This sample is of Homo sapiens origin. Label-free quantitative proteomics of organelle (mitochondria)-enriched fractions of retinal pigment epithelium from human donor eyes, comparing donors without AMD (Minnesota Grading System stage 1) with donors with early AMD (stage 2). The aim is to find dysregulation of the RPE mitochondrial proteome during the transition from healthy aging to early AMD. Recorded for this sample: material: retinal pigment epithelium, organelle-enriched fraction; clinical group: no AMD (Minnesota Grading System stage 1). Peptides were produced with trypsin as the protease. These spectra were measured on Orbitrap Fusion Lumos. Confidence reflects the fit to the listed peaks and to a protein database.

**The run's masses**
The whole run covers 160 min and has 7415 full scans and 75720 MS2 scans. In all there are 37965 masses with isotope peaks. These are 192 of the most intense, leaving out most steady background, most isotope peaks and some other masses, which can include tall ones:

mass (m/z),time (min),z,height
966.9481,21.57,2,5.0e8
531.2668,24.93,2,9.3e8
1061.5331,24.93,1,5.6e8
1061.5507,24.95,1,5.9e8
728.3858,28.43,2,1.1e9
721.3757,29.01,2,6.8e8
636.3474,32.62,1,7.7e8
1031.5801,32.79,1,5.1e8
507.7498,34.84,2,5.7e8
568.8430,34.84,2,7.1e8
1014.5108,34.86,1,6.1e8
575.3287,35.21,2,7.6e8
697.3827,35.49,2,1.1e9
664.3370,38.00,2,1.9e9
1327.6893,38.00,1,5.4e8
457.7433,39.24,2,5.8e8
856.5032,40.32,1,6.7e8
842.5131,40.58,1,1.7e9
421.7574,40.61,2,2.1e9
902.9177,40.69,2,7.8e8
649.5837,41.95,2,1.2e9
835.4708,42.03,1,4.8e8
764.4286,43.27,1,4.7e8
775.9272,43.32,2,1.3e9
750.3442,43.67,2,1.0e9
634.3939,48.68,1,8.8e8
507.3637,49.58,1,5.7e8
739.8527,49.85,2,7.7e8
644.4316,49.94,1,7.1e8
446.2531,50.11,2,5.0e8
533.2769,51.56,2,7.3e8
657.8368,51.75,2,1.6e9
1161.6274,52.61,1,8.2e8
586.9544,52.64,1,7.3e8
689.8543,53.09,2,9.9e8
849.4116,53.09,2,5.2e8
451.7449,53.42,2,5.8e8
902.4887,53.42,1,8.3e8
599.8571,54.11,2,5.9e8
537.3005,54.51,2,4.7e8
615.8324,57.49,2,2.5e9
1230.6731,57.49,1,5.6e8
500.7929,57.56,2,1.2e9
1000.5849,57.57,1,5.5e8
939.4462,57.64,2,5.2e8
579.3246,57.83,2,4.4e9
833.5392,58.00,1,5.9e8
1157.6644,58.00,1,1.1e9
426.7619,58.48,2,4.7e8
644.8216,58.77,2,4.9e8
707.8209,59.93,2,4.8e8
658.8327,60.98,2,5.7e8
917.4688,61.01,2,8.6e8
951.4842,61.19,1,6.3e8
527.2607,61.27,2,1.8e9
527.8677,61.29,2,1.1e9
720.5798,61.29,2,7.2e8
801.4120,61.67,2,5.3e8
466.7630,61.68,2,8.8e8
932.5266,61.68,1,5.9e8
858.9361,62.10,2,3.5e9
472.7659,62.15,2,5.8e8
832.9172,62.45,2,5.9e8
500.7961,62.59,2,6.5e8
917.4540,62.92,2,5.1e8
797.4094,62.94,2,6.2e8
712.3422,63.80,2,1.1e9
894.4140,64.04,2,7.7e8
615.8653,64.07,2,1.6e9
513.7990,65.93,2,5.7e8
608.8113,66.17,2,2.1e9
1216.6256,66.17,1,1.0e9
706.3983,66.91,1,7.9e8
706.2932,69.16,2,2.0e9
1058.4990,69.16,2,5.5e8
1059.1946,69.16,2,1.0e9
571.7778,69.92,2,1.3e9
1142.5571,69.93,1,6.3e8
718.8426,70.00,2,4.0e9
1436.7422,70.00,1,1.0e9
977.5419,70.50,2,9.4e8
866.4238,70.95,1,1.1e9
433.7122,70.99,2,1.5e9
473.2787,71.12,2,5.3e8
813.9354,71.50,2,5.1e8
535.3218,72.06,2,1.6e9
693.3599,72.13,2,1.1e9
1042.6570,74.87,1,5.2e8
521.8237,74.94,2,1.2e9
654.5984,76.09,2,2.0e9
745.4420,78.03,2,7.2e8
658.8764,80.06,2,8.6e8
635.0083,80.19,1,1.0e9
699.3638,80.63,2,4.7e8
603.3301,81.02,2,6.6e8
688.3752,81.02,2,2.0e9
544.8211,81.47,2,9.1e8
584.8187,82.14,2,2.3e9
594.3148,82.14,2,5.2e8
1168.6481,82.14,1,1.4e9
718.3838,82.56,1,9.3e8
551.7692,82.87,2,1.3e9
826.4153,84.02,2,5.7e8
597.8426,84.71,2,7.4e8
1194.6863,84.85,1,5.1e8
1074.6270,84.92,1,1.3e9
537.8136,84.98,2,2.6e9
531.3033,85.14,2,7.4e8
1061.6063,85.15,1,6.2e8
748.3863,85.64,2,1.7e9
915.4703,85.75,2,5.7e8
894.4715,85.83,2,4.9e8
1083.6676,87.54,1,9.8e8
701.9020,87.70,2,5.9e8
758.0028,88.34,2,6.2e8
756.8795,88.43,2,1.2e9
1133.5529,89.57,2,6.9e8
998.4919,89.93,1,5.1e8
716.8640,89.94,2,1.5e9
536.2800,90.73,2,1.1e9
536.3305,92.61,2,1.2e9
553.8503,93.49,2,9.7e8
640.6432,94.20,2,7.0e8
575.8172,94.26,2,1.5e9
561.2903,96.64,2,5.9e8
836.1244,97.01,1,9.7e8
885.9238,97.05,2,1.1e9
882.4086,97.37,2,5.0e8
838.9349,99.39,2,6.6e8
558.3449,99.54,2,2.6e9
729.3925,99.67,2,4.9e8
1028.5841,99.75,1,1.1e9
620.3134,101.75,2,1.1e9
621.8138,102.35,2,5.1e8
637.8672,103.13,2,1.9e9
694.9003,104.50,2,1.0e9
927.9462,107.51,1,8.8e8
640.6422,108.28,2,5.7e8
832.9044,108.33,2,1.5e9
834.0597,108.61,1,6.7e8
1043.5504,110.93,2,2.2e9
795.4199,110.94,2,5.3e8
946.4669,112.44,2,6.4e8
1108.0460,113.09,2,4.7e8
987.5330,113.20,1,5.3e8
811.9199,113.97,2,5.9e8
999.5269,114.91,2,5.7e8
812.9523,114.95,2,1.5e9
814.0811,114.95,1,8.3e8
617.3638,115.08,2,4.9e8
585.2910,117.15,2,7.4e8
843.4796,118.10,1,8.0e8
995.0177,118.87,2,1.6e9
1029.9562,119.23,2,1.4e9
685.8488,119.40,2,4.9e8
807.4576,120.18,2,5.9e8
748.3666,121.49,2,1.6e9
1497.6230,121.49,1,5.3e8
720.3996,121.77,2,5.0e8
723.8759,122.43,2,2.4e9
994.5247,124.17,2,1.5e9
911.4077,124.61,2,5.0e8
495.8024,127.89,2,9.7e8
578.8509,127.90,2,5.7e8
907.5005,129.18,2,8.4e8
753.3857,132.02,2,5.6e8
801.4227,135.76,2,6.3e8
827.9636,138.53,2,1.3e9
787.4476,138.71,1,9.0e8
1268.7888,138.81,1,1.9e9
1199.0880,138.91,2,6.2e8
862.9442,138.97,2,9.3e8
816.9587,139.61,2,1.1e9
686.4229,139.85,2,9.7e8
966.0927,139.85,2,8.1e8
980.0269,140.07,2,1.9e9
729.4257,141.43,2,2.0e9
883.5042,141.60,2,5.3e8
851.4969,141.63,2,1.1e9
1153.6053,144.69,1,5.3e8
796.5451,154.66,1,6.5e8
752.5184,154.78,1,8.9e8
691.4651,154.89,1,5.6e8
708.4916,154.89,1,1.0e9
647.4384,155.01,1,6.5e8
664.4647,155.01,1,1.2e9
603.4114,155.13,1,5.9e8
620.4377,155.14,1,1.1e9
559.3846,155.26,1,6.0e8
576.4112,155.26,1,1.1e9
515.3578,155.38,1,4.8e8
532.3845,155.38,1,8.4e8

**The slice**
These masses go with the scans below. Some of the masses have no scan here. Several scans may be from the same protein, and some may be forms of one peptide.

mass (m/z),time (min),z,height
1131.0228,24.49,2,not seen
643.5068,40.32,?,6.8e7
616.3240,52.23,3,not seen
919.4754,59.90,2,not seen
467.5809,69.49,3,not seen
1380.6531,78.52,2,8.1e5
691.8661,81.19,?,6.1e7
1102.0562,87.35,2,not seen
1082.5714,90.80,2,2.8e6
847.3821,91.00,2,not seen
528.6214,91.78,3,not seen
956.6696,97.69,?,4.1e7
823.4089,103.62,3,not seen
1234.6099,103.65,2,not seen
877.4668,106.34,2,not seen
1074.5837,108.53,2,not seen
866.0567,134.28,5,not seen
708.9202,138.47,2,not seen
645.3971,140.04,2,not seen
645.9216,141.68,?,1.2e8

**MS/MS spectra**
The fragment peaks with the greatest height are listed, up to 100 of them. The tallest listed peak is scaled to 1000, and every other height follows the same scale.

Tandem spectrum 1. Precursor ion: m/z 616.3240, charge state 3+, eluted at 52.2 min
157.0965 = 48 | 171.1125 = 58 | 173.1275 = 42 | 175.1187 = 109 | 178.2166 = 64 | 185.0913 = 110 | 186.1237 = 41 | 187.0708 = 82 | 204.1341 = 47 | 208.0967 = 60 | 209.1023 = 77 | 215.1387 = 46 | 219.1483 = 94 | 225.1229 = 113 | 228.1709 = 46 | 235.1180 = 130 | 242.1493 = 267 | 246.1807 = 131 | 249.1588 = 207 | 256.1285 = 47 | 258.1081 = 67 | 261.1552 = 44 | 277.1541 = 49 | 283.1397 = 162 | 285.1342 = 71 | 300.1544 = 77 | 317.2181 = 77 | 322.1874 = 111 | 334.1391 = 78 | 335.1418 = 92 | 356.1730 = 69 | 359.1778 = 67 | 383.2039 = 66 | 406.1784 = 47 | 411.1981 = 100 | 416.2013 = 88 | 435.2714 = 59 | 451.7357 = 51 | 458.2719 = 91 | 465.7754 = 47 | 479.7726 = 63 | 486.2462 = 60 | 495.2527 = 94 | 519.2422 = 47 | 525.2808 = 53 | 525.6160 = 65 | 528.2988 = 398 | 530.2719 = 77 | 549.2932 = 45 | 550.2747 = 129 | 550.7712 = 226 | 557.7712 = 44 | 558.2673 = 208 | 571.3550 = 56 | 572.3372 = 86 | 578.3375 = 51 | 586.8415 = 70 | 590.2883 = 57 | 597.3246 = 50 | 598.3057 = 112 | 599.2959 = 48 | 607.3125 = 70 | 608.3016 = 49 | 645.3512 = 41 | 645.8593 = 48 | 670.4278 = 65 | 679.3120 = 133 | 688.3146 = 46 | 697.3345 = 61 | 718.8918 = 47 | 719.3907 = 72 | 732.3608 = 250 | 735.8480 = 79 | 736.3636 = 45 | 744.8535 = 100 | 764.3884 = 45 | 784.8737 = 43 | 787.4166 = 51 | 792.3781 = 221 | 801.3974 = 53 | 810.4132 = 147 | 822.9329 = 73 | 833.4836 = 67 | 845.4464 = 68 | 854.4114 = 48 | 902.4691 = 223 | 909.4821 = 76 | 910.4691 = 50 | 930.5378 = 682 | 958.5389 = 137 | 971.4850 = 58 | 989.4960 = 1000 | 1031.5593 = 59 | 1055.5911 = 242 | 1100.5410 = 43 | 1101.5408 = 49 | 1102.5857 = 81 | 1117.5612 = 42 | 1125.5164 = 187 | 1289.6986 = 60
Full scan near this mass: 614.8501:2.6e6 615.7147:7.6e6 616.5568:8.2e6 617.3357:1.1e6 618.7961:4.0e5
Ranked matches:
#1 TTAHFPHPPQC(+57.02)TLLVK, 99%
Explained peaks:
185.09 → b2-H2O
228.17 → y2-H2O
246.18 → y2
256.13 → b3-H2O
356.17 → internal AHF
383.20 → a4
411.20 → b4
479.77 → y8^2
519.24 → internal HFPH
525.28 → y13^3
525.62 → y13^3 13C
528.30 → y9^2
530.27 → a5
557.77 → b10^2
558.27 → b5
645.35 → y11^2
679.31 → b12-H2O^2
688.31 → b12^2
697.33 → internal PPQC(+57.02)TL
718.89 → y12^2
719.39 → y12^2 13C
735.85 → b13-H2O^2
744.85 → b13^2
787.42 → y13^2
792.38 → b7
801.40 → b14^2
822.93 → y14^2
958.54 → y8
1055.59 → y9
1289.70 → y11
Another precursor seems to contribute: LQSGIC(+57.02)HLFR/2 at m/z 615.82, with y1 175.12, b2 242.15, y2 322.19, y3 435.27, y5 732.36, y6 845.45, y7 902.47, y8 989.50, y9 1117.56

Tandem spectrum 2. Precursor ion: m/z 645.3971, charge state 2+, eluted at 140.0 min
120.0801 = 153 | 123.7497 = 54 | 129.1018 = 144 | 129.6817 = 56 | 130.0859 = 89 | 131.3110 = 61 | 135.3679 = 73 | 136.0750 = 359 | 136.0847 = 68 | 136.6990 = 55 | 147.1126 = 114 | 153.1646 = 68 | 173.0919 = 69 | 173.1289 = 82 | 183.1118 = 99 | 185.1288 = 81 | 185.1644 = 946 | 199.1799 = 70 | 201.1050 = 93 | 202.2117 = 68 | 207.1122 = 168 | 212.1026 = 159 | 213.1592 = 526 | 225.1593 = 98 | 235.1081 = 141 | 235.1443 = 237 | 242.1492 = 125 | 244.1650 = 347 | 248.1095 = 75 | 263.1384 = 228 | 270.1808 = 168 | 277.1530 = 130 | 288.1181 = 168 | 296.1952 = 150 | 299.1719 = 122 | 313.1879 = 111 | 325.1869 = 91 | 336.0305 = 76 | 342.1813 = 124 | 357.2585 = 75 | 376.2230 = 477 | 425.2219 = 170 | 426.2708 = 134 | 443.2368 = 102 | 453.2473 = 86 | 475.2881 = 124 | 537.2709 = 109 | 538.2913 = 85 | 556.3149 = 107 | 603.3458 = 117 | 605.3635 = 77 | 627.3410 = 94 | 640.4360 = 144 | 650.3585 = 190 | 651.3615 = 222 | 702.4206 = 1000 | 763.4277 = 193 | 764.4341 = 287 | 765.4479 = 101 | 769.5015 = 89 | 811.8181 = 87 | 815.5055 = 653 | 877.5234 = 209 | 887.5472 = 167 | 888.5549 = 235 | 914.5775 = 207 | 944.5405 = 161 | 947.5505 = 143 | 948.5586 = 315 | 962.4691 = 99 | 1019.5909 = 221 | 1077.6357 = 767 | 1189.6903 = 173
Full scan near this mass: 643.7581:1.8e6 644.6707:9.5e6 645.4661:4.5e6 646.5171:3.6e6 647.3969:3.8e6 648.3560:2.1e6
Ranked matches:
#1 VIYVLPMLTIK, 99%
Explained peaks:
129.10 → y1-H2O
130.09 → y1-NH3
136.08 → imm Y
147.11 → y1
185.16 → a2
213.16 → b2
342.18 → internal LPM
376.22 → b3
475.29 → b4
556.31 → internal PMLTI
605.36 → y5
702.42 → y6
815.51 → y7
914.58 → y8
1077.64 → y9

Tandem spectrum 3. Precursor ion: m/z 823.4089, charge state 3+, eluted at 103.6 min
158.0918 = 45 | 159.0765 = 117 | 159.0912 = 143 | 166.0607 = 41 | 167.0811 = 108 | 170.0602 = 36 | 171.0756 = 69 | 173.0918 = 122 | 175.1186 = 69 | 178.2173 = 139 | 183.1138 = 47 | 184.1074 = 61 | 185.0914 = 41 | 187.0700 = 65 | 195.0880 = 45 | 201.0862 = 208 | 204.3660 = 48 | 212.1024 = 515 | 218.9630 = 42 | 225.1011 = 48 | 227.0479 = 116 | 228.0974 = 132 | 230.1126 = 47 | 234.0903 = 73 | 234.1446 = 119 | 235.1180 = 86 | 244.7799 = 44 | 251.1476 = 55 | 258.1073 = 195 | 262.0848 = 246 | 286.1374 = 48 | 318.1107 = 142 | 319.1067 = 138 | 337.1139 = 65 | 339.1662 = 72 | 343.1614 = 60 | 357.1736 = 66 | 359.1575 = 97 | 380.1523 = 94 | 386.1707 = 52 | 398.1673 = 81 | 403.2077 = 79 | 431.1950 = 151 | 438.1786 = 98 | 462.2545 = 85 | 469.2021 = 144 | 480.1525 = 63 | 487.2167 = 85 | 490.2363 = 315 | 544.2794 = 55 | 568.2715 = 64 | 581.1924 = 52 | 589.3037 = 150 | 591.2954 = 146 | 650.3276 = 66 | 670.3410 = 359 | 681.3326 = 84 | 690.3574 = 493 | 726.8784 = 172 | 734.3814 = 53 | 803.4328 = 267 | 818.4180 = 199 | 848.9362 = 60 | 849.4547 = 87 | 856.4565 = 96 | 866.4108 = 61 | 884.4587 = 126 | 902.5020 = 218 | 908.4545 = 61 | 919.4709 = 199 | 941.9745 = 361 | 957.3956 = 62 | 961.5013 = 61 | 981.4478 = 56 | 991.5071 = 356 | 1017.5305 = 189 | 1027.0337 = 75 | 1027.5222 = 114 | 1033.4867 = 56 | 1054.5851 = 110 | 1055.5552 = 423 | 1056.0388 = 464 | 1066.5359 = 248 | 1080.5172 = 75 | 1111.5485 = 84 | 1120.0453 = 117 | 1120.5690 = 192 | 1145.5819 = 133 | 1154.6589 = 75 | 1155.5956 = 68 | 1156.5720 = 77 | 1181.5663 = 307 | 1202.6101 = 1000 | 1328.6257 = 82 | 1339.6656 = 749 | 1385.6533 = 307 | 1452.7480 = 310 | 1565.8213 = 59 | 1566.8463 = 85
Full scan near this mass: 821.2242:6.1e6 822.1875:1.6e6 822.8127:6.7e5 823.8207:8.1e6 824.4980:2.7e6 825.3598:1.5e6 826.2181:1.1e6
Ranked matches:
#1 GTAEGAVDAMLLHGQDVITVSNGGR, 99%
Explained peaks:
158.09 → y1-NH3
159.08 → b2
173.09 → internal TA
175.12 → y1
187.07 → internal EG
195.09 → internal HG
201.09 → internal AE
212.10 → b3-H2O
230.11 → b3
251.15 → internal LH
258.11 → internal AEG
286.14 → internal AVD
318.11 → internal DAM
343.16 → internal QDV
357.17 → internal EGAV
359.16 → b4
386.17 → y4-NH3
398.17 → b5-H2O
403.21 → y4
431.20 → internal DAML
469.20 → b6-H2O
487.22 → b6
490.24 → y5
568.27 → b7-H2O
589.30 → y6
670.34 → y13^2
690.36 → y7
726.88 → y14^2
803.43 → y8
848.94 → y16^2
884.46 → y17^2
902.50 → y9
941.97 → y18^2
991.51 → y19^2
1017.53 → y10
1027.03 → y20^2
1055.56 → y21^2
1111.55 → b12-H2O
1120.05 → y22^2
1145.58 → y11
1155.60 → y23^2
1202.61 → y12
1339.67 → y13
1452.75 → y14
1565.82 → y15

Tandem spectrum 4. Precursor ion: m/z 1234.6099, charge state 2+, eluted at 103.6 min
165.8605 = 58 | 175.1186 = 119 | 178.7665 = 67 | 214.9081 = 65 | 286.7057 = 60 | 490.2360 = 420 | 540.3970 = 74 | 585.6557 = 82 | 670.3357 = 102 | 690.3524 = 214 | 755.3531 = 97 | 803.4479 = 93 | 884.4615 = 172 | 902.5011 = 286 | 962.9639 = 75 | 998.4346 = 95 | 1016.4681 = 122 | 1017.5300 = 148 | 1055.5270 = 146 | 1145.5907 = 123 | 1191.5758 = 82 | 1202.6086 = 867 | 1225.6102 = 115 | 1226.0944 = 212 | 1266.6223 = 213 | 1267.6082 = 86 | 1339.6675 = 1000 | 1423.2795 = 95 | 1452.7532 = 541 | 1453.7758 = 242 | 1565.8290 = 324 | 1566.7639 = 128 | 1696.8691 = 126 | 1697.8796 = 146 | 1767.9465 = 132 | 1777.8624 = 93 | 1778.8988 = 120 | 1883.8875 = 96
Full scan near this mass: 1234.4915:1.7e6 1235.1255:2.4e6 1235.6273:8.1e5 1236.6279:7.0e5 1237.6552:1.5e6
The same neutral mass as scan 3, at another charge and at about the same time. Shared peaks include that scan's y10, y11, y12, y13, y13^2, y14, y15 and y17^2.
Ranked matches:
#1 GTAEGAVDAMLLHGQDVITVSNGGR, 99%
Explained peaks:
175.12 → y1
490.24 → y5
670.34 → y13^2
690.35 → y7
884.46 → y17^2
902.50 → y9
1016.47 → b11
1017.53 → y10
1055.53 → y21^2
1145.59 → y11
1202.61 → y12
1225.61 → precursor-H2O^2
1226.09 → precursor-NH3^2
1266.62 → b13
1339.67 → y13
1452.75 → y14
1565.83 → y15
1696.87 → y16
1697.88 → y16 13C

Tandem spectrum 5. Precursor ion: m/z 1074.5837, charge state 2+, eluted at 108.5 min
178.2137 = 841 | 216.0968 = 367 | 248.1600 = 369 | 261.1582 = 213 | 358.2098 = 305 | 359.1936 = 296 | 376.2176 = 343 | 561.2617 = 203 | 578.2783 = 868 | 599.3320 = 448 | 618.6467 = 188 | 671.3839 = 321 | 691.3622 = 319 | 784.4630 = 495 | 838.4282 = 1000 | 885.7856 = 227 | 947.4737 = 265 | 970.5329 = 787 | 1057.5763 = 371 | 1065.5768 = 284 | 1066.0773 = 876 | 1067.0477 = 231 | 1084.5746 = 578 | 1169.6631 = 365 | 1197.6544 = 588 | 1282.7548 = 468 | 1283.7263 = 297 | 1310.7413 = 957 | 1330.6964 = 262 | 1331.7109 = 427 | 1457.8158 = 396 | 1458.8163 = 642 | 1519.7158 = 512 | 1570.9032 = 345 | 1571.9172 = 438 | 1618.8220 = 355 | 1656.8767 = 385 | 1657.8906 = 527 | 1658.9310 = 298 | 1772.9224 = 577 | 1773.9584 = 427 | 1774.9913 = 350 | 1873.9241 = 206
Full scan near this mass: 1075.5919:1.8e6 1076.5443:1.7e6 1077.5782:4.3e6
Ranked matches:
#1 RQATTIIADNIIFLSDQTK, 99%
Explained peaks:
248.16 → y2
261.16 → internal IF
358.21 → y3-H2O
359.19 → y3-NH3
376.22 → y3
578.28 → y5
599.33 → b11^2
671.38 → b6
691.36 → y6
784.46 → b7
838.43 → y7
970.53 → b9
1065.58 → precursor-H2O^2
1066.08 → precursor-NH3^2
1084.57 → b10
1169.66 → a11
1197.65 → b11
1282.75 → a12
1310.74 → b12
1457.82 → b13
1458.82 → b13 13C
1570.90 → b14
1571.92 → b14 13C

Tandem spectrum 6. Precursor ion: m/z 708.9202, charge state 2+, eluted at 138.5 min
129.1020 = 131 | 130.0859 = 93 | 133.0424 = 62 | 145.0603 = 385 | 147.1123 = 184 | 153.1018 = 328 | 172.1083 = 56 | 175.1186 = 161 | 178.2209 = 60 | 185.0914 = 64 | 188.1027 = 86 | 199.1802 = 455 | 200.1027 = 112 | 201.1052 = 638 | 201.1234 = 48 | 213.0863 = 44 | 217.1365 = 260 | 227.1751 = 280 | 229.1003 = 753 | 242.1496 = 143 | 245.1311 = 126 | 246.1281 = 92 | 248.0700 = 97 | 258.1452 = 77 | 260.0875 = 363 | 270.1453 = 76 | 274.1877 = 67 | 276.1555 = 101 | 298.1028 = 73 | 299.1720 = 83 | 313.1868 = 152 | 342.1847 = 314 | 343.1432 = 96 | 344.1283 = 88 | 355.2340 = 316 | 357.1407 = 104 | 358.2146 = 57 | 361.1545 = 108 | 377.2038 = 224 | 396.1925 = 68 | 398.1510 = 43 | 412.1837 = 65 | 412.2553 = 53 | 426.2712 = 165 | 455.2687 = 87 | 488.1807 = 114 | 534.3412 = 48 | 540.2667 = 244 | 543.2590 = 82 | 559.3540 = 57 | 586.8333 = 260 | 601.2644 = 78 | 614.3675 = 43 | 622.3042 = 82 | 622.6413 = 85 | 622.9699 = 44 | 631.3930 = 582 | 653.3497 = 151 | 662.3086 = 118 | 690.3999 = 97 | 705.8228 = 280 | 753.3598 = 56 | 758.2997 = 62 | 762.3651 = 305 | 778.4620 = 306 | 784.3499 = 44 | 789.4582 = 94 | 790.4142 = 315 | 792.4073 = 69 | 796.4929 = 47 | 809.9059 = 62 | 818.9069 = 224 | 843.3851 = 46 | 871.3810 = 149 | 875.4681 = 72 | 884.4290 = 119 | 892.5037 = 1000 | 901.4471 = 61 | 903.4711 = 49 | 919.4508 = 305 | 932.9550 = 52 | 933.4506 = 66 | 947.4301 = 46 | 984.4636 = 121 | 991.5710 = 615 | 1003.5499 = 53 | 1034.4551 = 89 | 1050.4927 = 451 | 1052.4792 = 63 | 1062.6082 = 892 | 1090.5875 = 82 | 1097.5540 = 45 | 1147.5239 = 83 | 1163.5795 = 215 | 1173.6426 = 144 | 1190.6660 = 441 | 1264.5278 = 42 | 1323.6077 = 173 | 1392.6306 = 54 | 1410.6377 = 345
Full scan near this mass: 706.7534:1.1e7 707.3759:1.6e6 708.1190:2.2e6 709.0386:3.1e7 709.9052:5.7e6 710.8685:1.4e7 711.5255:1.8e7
Ranked matches:
#1 ILQAVNFPFLVR, 99%
Explained peaks:
175.12 → y1
199.18 → a2
227.18 → b2
274.19 → y2
299.17 → internal QAV
313.19 → internal LQA
355.23 → b3
358.21 → internal PFL
412.26 → internal LQAV
426.27 → b4
534.34 → y4
614.37 → y5-NH3
631.39 → y5
778.46 → y6
892.50 → y7
991.57 → y8
1062.61 → y9
1173.64 → y10-NH3
1190.67 → y10
Another precursor seems to contribute: SGDPMILSC(+57.02)LMEHLYTEK/3 at m/z 708.66, with b2 145.06, y1 147.11, b3 260.09, y2 276.16, b4 357.14, y3 377.20, b5 488.18, y4 540.27, b6 601.26, y5 653.35, y6 790.41, y7 919.45, y8 1050.49, y9 1163.58, y10 1323.61, y11 1410.64

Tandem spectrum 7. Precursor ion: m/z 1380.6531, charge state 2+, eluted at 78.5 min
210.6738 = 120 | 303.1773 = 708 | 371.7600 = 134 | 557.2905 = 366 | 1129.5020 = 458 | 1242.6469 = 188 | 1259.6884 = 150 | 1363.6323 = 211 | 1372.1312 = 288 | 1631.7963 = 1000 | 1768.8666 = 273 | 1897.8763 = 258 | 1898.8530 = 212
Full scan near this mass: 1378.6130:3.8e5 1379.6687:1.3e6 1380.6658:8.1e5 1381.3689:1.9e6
Ranked matches:
#1 FAC(+57.02)NGTVIEHPEYGEVIQLQGDQR, 60%
Explained peaks:
303.18 → y2
1129.50 → b10
1242.65 → y11
1372.13 → precursor-NH3^2
1631.80 → y14
1768.87 → y15
1897.88 → y16
1898.85 → b17-H2O

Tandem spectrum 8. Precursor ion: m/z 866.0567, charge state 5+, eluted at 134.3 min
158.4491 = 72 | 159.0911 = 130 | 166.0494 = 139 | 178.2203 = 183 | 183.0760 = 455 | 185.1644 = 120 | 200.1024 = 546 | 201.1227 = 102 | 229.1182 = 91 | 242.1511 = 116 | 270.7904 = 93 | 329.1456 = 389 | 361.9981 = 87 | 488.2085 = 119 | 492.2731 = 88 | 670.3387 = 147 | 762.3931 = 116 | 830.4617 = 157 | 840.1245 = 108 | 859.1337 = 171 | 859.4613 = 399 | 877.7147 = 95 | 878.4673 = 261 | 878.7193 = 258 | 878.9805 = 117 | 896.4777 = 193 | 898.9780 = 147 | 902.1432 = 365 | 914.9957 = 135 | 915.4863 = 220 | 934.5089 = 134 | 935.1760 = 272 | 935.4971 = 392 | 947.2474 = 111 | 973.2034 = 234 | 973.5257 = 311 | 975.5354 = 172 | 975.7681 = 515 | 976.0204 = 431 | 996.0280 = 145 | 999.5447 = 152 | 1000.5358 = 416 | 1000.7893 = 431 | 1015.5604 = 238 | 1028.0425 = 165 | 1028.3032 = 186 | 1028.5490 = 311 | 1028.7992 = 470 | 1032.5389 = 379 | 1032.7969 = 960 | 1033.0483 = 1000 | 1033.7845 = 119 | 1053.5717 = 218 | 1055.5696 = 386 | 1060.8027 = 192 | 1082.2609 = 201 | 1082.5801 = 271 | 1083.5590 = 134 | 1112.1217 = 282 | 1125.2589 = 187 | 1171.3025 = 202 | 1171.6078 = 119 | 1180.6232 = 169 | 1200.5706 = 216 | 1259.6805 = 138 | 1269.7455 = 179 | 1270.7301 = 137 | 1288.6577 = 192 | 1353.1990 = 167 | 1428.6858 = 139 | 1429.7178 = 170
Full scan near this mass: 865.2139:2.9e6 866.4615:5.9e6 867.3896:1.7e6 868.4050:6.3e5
Ranked matches:
#1 AQEVLEFHQSLGALVEGTGHLLEAHYARPEVVGQTSALLR, 90%
Explained peaks:
183.08 → b2-NH3
200.10 → b2
242.15 → internal LGA
329.15 → b3
670.34 → b6
762.39 → b14^2
830.46 → y15^2
840.12 → y23^3
859.13 → y24^3
859.46 → y24^3 13C
898.98 → y16^2
902.14 → y25^3
934.51 → y17^2
935.18 → y26^3
1015.56 → y29^3
1055.57 → y19^2
1082.26 → y31^3
1112.12 → y20^2
1180.62 → y21^2
1259.68 → y23^2

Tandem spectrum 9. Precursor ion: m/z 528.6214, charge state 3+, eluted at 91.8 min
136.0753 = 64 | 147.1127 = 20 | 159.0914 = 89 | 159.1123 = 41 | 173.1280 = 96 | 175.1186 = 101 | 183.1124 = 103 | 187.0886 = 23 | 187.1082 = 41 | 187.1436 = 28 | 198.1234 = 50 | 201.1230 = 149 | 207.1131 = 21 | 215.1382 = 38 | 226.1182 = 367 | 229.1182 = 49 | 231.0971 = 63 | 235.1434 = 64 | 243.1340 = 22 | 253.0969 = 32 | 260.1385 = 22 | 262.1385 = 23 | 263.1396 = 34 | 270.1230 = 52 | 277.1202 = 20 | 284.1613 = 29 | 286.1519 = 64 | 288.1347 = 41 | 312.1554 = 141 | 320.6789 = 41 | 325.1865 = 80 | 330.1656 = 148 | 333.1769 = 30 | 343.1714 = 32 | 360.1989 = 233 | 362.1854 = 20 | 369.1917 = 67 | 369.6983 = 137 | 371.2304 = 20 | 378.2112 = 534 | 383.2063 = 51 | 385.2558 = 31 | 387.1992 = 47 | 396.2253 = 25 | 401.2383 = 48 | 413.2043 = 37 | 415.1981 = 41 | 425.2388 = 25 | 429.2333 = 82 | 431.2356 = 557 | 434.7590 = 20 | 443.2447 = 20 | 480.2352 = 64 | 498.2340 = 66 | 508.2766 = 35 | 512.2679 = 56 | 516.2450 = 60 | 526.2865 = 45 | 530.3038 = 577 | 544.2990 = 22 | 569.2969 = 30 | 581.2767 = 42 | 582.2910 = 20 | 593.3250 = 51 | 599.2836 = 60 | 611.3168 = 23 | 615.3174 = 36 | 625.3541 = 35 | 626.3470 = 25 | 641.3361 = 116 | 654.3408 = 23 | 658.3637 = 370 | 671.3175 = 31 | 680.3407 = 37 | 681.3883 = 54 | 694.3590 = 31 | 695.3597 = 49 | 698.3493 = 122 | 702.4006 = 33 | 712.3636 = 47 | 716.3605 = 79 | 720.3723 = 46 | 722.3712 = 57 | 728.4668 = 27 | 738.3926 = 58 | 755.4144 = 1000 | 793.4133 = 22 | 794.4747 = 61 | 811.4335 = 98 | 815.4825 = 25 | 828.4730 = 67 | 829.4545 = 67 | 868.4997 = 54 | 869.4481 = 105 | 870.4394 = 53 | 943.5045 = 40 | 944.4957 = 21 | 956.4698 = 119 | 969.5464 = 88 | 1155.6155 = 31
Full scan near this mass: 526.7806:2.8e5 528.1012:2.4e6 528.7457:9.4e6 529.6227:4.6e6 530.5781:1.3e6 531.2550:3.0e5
Ranked matches:
#1 VTEVWTLPQVAGQR, 99%
Explained peaks:
159.09 → imm W
173.13 → a2
175.12 → y1
183.11 → b2-H2O
187.14 → internal TL-CO
198.12 → internal PQ-CO
201.12 → b2
215.14 → internal TL
226.12 → internal PQ
229.12 → internal EV
231.10 → internal TE
260.14 → internal WT-CO
270.12 → internal WT-H2O
286.15 → y2-NH3
288.13 → internal WT
312.16 → b3-H2O
325.19 → internal PQV
330.17 → b3
343.17 → y3-NH3
360.20 → y3
369.19 → internal VWT-H2O
369.70 → y7-NH3^2
378.21 → y7^2
387.20 → internal VWT
396.23 → internal PQVA
401.24 → a4
415.20 → internal EVW
429.23 → b4
431.24 → y4
516.25 → internal TEVW
530.30 → y5
615.32 → b5
641.34 → y6-NH3
658.36 → y6
698.35 → b6-H2O
716.36 → b6
738.39 → y7-NH3
755.41 → y7
811.43 → b7-H2O
868.50 → y8
969.55 → y9
1155.62 → y10
Another precursor seems to contribute: VSFELFADK/2 at m/z 528.27, with y1 147.11, b2 187.11, y2 262.14, y3 333.18, y5 593.33, y6 722.37, y8 956.47

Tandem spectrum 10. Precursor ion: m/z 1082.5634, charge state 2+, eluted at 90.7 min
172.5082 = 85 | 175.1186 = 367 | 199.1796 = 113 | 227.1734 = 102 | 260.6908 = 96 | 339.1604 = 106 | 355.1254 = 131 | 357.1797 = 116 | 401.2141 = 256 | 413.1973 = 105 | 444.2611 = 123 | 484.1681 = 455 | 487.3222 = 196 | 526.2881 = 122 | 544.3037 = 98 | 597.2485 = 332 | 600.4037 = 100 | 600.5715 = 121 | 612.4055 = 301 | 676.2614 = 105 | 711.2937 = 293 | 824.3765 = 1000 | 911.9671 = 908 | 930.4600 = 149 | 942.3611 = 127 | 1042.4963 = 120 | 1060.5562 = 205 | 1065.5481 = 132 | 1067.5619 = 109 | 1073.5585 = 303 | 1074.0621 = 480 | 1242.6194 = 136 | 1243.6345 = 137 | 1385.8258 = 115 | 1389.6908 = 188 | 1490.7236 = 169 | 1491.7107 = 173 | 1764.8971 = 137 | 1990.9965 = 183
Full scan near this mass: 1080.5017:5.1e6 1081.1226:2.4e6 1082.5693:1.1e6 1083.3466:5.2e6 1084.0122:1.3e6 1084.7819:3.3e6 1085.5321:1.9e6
Ranked matches:
#1 LLDTTITFSLEQSGTRPER, 90%
Explained peaks:
175.12 → y1
199.18 → a2
227.17 → b2
401.21 → y3
526.29 → b5-H2O
544.30 → b5
911.97 → y16^2
930.46 → y8
1042.50 → y9-NH3
1073.56 → precursor-H2O^2
1074.06 → precursor-NH3^2
1242.62 → y11-NH3
1389.69 → y12-NH3
1490.72 → y13-NH3

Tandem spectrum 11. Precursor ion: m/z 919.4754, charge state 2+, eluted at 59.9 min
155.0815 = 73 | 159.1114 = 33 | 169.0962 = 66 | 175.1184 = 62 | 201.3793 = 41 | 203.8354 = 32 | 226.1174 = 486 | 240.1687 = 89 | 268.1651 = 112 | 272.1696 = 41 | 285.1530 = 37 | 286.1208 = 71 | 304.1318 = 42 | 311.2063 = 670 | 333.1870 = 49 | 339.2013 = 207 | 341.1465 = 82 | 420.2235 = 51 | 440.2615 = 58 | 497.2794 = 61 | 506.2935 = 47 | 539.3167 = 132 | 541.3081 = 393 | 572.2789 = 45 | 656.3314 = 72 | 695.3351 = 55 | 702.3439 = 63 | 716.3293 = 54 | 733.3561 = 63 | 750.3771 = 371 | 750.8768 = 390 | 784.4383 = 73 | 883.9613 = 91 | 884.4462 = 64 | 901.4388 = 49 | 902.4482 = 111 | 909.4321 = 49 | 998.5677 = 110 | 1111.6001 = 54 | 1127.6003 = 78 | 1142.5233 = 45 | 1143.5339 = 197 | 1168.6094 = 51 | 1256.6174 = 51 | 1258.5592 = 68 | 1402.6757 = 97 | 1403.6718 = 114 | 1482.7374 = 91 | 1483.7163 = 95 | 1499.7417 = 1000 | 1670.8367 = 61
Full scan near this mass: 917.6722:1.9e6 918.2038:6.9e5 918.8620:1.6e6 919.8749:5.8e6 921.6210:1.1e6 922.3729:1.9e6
Ranked matches:
#1 APGIPSGMETLKDTPAPR, 99%
Explained peaks:
155.08 → internal PG
169.10 → b2
175.12 → y1
226.12 → b3
268.17 → internal PGI
272.17 → y2
311.21 → a4
339.20 → b4
440.26 → y4
541.31 → y5
656.33 → y6
750.38 → y14^2
750.88 → y14^2 13C
784.44 → y7
883.96 → y17^2
998.57 → y9
1127.60 → y10
1402.68 → y13
1403.67 → y13 13C
1482.74 → y14-NH3
1499.74 → y14

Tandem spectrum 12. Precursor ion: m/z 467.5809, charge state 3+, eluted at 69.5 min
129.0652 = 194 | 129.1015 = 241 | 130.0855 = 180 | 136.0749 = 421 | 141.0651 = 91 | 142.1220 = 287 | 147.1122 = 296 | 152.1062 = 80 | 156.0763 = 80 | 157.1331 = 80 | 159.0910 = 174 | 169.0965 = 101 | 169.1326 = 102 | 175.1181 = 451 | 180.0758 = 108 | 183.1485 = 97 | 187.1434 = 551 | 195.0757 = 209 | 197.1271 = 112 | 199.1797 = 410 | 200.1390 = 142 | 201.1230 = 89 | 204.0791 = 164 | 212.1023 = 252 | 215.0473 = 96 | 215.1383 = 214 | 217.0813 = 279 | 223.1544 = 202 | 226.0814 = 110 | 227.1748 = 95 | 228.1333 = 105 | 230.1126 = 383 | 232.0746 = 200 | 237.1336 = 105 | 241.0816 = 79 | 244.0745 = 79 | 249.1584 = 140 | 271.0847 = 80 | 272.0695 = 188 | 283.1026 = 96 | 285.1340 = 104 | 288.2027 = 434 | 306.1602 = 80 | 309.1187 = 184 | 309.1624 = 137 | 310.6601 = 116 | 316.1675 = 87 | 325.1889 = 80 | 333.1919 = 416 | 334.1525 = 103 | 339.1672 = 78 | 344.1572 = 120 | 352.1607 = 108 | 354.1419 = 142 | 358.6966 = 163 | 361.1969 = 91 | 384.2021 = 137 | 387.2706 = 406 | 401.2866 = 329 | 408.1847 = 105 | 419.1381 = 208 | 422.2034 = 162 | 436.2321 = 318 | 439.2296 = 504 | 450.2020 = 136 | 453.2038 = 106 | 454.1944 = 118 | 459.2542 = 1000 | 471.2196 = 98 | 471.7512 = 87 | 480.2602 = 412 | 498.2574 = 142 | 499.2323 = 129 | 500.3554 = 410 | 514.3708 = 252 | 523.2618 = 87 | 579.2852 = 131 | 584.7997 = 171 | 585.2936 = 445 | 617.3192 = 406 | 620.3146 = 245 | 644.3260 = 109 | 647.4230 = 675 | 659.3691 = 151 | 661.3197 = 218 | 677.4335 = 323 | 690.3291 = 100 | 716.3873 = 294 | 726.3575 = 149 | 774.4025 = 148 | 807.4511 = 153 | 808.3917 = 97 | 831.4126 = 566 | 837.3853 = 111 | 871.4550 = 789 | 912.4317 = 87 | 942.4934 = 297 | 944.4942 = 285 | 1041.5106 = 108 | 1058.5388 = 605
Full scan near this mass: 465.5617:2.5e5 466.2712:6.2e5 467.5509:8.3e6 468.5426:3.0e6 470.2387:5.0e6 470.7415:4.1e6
Ranked matches:
#1 ITQNLDVHFWK, 99%
Explained peaks:
129.10 → y1-H2O
130.09 → y1-NH3
147.11 → y1
159.09 → imm W
187.14 → a2
197.13 → b2-H2O
215.14 → b2
309.16 → y4^2
316.17 → y2-NH3
325.19 → b3-H2O
333.19 → y2
344.16 → internal TQN
352.16 → internal DVH
358.70 → y5^2
384.20 → internal VHF
439.23 → b4-H2O
471.22 → internal QNLD
480.26 → y3
499.23 → internal DVHF
584.80 → y9-H2O^2
585.29 → y9-NH3^2
617.32 → y4
644.33 → y10^2
716.39 → y5
831.41 → y6
944.49 → y7
1041.51 → y8-NH3
1058.54 → y8
Another precursor seems to contribute: ILAC(+57.02)APLYHWR/3 at m/z 467.25, with y1 175.12, b2 227.17, y2 361.20, y3 498.26, y4 661.32, y5 774.40, y6 871.46, y7 942.49

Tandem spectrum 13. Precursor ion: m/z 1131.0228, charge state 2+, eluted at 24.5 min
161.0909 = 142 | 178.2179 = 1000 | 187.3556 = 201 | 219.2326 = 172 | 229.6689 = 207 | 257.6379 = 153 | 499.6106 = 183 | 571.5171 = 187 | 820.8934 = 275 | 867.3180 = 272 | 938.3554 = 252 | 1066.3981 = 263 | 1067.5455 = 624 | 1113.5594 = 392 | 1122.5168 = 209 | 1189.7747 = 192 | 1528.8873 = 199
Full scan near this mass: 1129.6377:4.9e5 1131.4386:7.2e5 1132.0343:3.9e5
Ranked matches:
#1 (-17.03)-QEHSGSEEAQKPNLEGSVSHK, 60%
Explained peaks:
867.32 → b8
938.36 → b9
1066.40 → b10
1067.55 → y10
1122.52 → precursor-NH3^2

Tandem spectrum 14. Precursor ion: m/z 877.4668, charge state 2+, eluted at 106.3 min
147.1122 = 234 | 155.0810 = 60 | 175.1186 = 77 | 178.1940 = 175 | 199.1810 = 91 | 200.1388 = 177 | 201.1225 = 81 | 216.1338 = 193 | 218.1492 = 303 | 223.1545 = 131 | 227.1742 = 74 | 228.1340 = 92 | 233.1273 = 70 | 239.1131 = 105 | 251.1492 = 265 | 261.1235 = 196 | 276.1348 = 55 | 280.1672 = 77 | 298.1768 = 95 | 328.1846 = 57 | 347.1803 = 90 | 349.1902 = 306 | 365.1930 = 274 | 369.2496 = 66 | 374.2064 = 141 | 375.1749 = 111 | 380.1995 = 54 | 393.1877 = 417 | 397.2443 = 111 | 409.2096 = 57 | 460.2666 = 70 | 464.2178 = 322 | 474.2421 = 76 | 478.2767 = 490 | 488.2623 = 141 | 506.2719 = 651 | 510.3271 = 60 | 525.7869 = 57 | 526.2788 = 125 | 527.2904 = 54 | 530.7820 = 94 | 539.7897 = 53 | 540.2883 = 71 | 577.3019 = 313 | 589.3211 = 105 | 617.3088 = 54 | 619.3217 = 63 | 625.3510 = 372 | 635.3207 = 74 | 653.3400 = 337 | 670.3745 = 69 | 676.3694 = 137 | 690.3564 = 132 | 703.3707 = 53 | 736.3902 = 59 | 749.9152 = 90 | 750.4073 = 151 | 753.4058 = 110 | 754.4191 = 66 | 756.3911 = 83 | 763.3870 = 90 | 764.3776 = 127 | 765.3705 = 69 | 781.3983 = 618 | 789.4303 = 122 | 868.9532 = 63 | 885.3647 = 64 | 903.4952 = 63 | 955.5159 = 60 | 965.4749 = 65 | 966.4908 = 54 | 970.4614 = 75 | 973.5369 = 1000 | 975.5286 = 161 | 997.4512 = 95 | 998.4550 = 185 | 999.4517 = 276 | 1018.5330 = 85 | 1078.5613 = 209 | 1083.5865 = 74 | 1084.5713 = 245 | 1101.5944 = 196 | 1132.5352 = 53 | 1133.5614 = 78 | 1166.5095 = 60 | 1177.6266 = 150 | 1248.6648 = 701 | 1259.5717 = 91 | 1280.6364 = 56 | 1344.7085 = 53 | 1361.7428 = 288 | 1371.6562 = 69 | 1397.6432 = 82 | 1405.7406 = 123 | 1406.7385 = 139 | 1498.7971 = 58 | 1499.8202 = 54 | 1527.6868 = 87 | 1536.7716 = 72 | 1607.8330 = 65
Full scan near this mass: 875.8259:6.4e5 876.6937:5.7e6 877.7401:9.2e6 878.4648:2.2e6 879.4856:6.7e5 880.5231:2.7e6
Ranked matches:
#1 GPTHLFQPSLVLDMAK, 99%
Explained peaks:
147.11 → y1
155.08 → b2
200.14 → y2-H2O
201.12 → y2-NH3
218.15 → y2
223.15 → internal HL-CO
228.13 → a3
239.11 → internal TH
251.15 → internal HL
276.13 → internal FQ
280.17 → internal PSL-H2O
298.18 → internal PSL
328.18 → internal VLD
349.19 → y3
365.19 → a4
375.17 → b4-H2O
393.19 → b4
397.24 → internal PSLV
464.22 → y4
474.24 → b9-H2O^2
478.28 → a5
488.26 → b5-H2O
506.27 → b5
510.33 → internal PSLVL
526.28 → internal HLFQ
530.78 → b10-H2O^2
539.79 → b10^2
540.29 → b10^2 13C
577.30 → y5
589.32 → b11^2
625.35 → internal PSLVLD
635.32 → b6-H2O
653.34 → b6
676.37 → y6
703.37 → b13^2
749.92 → y13^2
753.41 → a7
763.39 → b7-H2O
764.38 → b7-NH3
781.40 → b7
868.95 → precursor-NH3^2
955.52 → y9-H2O
965.47 → b9
973.54 → y9
1078.56 → b10
1083.59 → y10-H2O
1084.57 → y10-NH3
1101.59 → y10
1177.63 → b11
1248.66 → y11
1344.71 → y12-NH3
1361.74 → y12
1405.74 → b13
1406.74 → b13 13C
1498.80 → y13
1536.77 → b14
1607.83 → b15

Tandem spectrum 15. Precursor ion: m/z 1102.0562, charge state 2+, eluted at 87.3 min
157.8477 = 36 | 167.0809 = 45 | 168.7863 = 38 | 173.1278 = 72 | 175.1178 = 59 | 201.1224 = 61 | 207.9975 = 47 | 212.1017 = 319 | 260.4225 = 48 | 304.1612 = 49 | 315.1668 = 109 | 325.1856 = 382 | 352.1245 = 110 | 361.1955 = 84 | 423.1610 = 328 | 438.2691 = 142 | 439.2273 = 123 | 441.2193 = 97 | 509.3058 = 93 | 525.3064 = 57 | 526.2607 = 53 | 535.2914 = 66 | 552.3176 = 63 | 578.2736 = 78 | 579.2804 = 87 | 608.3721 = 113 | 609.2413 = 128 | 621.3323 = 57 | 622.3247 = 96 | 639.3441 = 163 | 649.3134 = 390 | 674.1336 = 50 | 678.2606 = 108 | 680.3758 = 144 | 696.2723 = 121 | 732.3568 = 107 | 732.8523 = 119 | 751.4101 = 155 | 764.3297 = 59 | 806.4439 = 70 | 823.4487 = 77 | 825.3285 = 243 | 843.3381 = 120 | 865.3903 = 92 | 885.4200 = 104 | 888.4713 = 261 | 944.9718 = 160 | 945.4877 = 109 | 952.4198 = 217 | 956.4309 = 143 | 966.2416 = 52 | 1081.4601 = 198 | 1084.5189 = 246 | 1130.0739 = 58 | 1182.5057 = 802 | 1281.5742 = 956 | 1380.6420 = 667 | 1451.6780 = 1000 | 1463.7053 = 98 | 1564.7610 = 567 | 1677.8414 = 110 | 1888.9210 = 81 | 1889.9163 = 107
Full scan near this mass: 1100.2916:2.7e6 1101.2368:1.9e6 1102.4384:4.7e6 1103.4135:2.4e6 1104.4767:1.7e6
Ranked matches:
#1 SLNPNLLAVVTESTDAHHER, 99%
Explained peaks:
173.13 → a2
175.12 → y1
201.12 → b2
212.10 → internal NP
304.16 → y2
315.17 → b3
325.19 → internal LNP
438.27 → internal PNLL
439.23 → internal LNPN
441.22 → y3
509.31 → internal PNLLA
526.26 → b5
578.27 → y4
608.37 → internal PNLLAV
621.33 → b6-H2O
622.32 → b6-NH3
639.34 → b6
649.31 → y5
764.33 → y6
806.44 → b8-NH3
865.39 → y7
944.97 → y17^2
952.42 → y8
1081.46 → y9
1182.51 → y10
1281.57 → y11
1380.64 → y12
1451.68 → y13
1564.76 → y14
1677.84 → y15
1888.92 → y17
1889.92 → y17 13C

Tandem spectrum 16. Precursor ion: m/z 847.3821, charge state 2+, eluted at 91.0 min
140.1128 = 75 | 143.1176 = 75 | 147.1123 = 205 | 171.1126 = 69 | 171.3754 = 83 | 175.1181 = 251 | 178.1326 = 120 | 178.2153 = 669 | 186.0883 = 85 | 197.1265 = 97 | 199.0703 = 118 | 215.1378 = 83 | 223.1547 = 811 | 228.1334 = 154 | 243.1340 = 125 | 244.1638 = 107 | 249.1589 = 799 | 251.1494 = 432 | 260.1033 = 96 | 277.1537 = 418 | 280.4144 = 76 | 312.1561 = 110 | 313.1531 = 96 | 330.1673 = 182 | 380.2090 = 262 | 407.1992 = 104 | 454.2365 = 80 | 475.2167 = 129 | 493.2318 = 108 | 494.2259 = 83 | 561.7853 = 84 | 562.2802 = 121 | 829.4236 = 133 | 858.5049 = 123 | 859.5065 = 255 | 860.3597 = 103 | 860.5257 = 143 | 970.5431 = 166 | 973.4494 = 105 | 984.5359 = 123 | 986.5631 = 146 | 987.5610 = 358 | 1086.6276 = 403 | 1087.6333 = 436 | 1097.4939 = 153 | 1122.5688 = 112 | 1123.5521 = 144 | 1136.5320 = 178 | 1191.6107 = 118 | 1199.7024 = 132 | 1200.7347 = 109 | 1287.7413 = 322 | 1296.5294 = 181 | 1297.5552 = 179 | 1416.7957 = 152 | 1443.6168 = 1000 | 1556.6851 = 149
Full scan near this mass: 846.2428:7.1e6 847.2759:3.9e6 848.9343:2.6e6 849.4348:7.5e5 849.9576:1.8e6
Ranked matches:
#1 HIFC(+57.02)YLYSC(+57.02)FQR, 99%
Explained peaks:
175.12 → y1
223.15 → a2
251.15 → b2
380.21 → b3-H2O
860.36 → y6
973.45 → y7
1136.53 → y8
1296.53 → y9
1443.62 → y10
1556.69 → y11

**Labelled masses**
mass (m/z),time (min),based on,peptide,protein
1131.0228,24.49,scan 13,(-17.03)-QEHSGSEEAQKPNLEGSVSHK (uncertain),"PEX26, if the peptide is right"
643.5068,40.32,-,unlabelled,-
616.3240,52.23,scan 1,TTAHFPHPPQC(+57.02)TLLVK,EMC1
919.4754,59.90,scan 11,APGIPSGMETLKDTPAPR,SULT1A1
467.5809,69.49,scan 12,ITQNLDVHFWK,LIPE
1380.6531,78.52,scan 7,FAC(+57.02)NGTVIEHPEYGEVIQLQGDQR (uncertain),"EIF1 (or a close relative), if the peptide is right"
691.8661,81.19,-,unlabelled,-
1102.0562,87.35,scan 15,SLNPNLLAVVTESTDAHHER,EMC1
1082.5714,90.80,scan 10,LLDTTITFSLEQSGTRPER,EMC1
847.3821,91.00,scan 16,HIFC(+57.02)YLYSC(+57.02)FQR,UBE4A
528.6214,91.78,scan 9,VTEVWTLPQVAGQR,RBP3
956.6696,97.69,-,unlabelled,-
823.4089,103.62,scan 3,GTAEGAVDAMLLHGQDVITVSNGGR,EMC1
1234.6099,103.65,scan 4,GTAEGAVDAMLLHGQDVITVSNGGR,EMC1
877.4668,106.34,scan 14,GPTHLFQPSLVLDMAK,RBP3
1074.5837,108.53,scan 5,RQATTIIADNIIFLSDQTK,SSBP1
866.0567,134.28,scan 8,AQEVLEFHQSLGALVEGTGHLLEAHYARPEVVGQTSALLR,RBP3
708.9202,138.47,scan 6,ILQAVNFPFLVR,PRKACB
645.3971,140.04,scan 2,VIYVLPMLTIK,LARS1
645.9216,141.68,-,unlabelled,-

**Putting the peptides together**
- Scans 1, 3, 4, 10 and 15: 4 peptides of ER membrane protein complex subunit 1 (EMC1, Q8N766). These scans cover residues 81-105, 386-404, 577-592 and 735-754 of its 993 residues.
- Scans 8, 9 and 14: 3 peptides of Retinol-binding protein 3 (RBP3, P10745). These scans cover residues 18-33, 626-665 and 820-833 of its 1247 residues.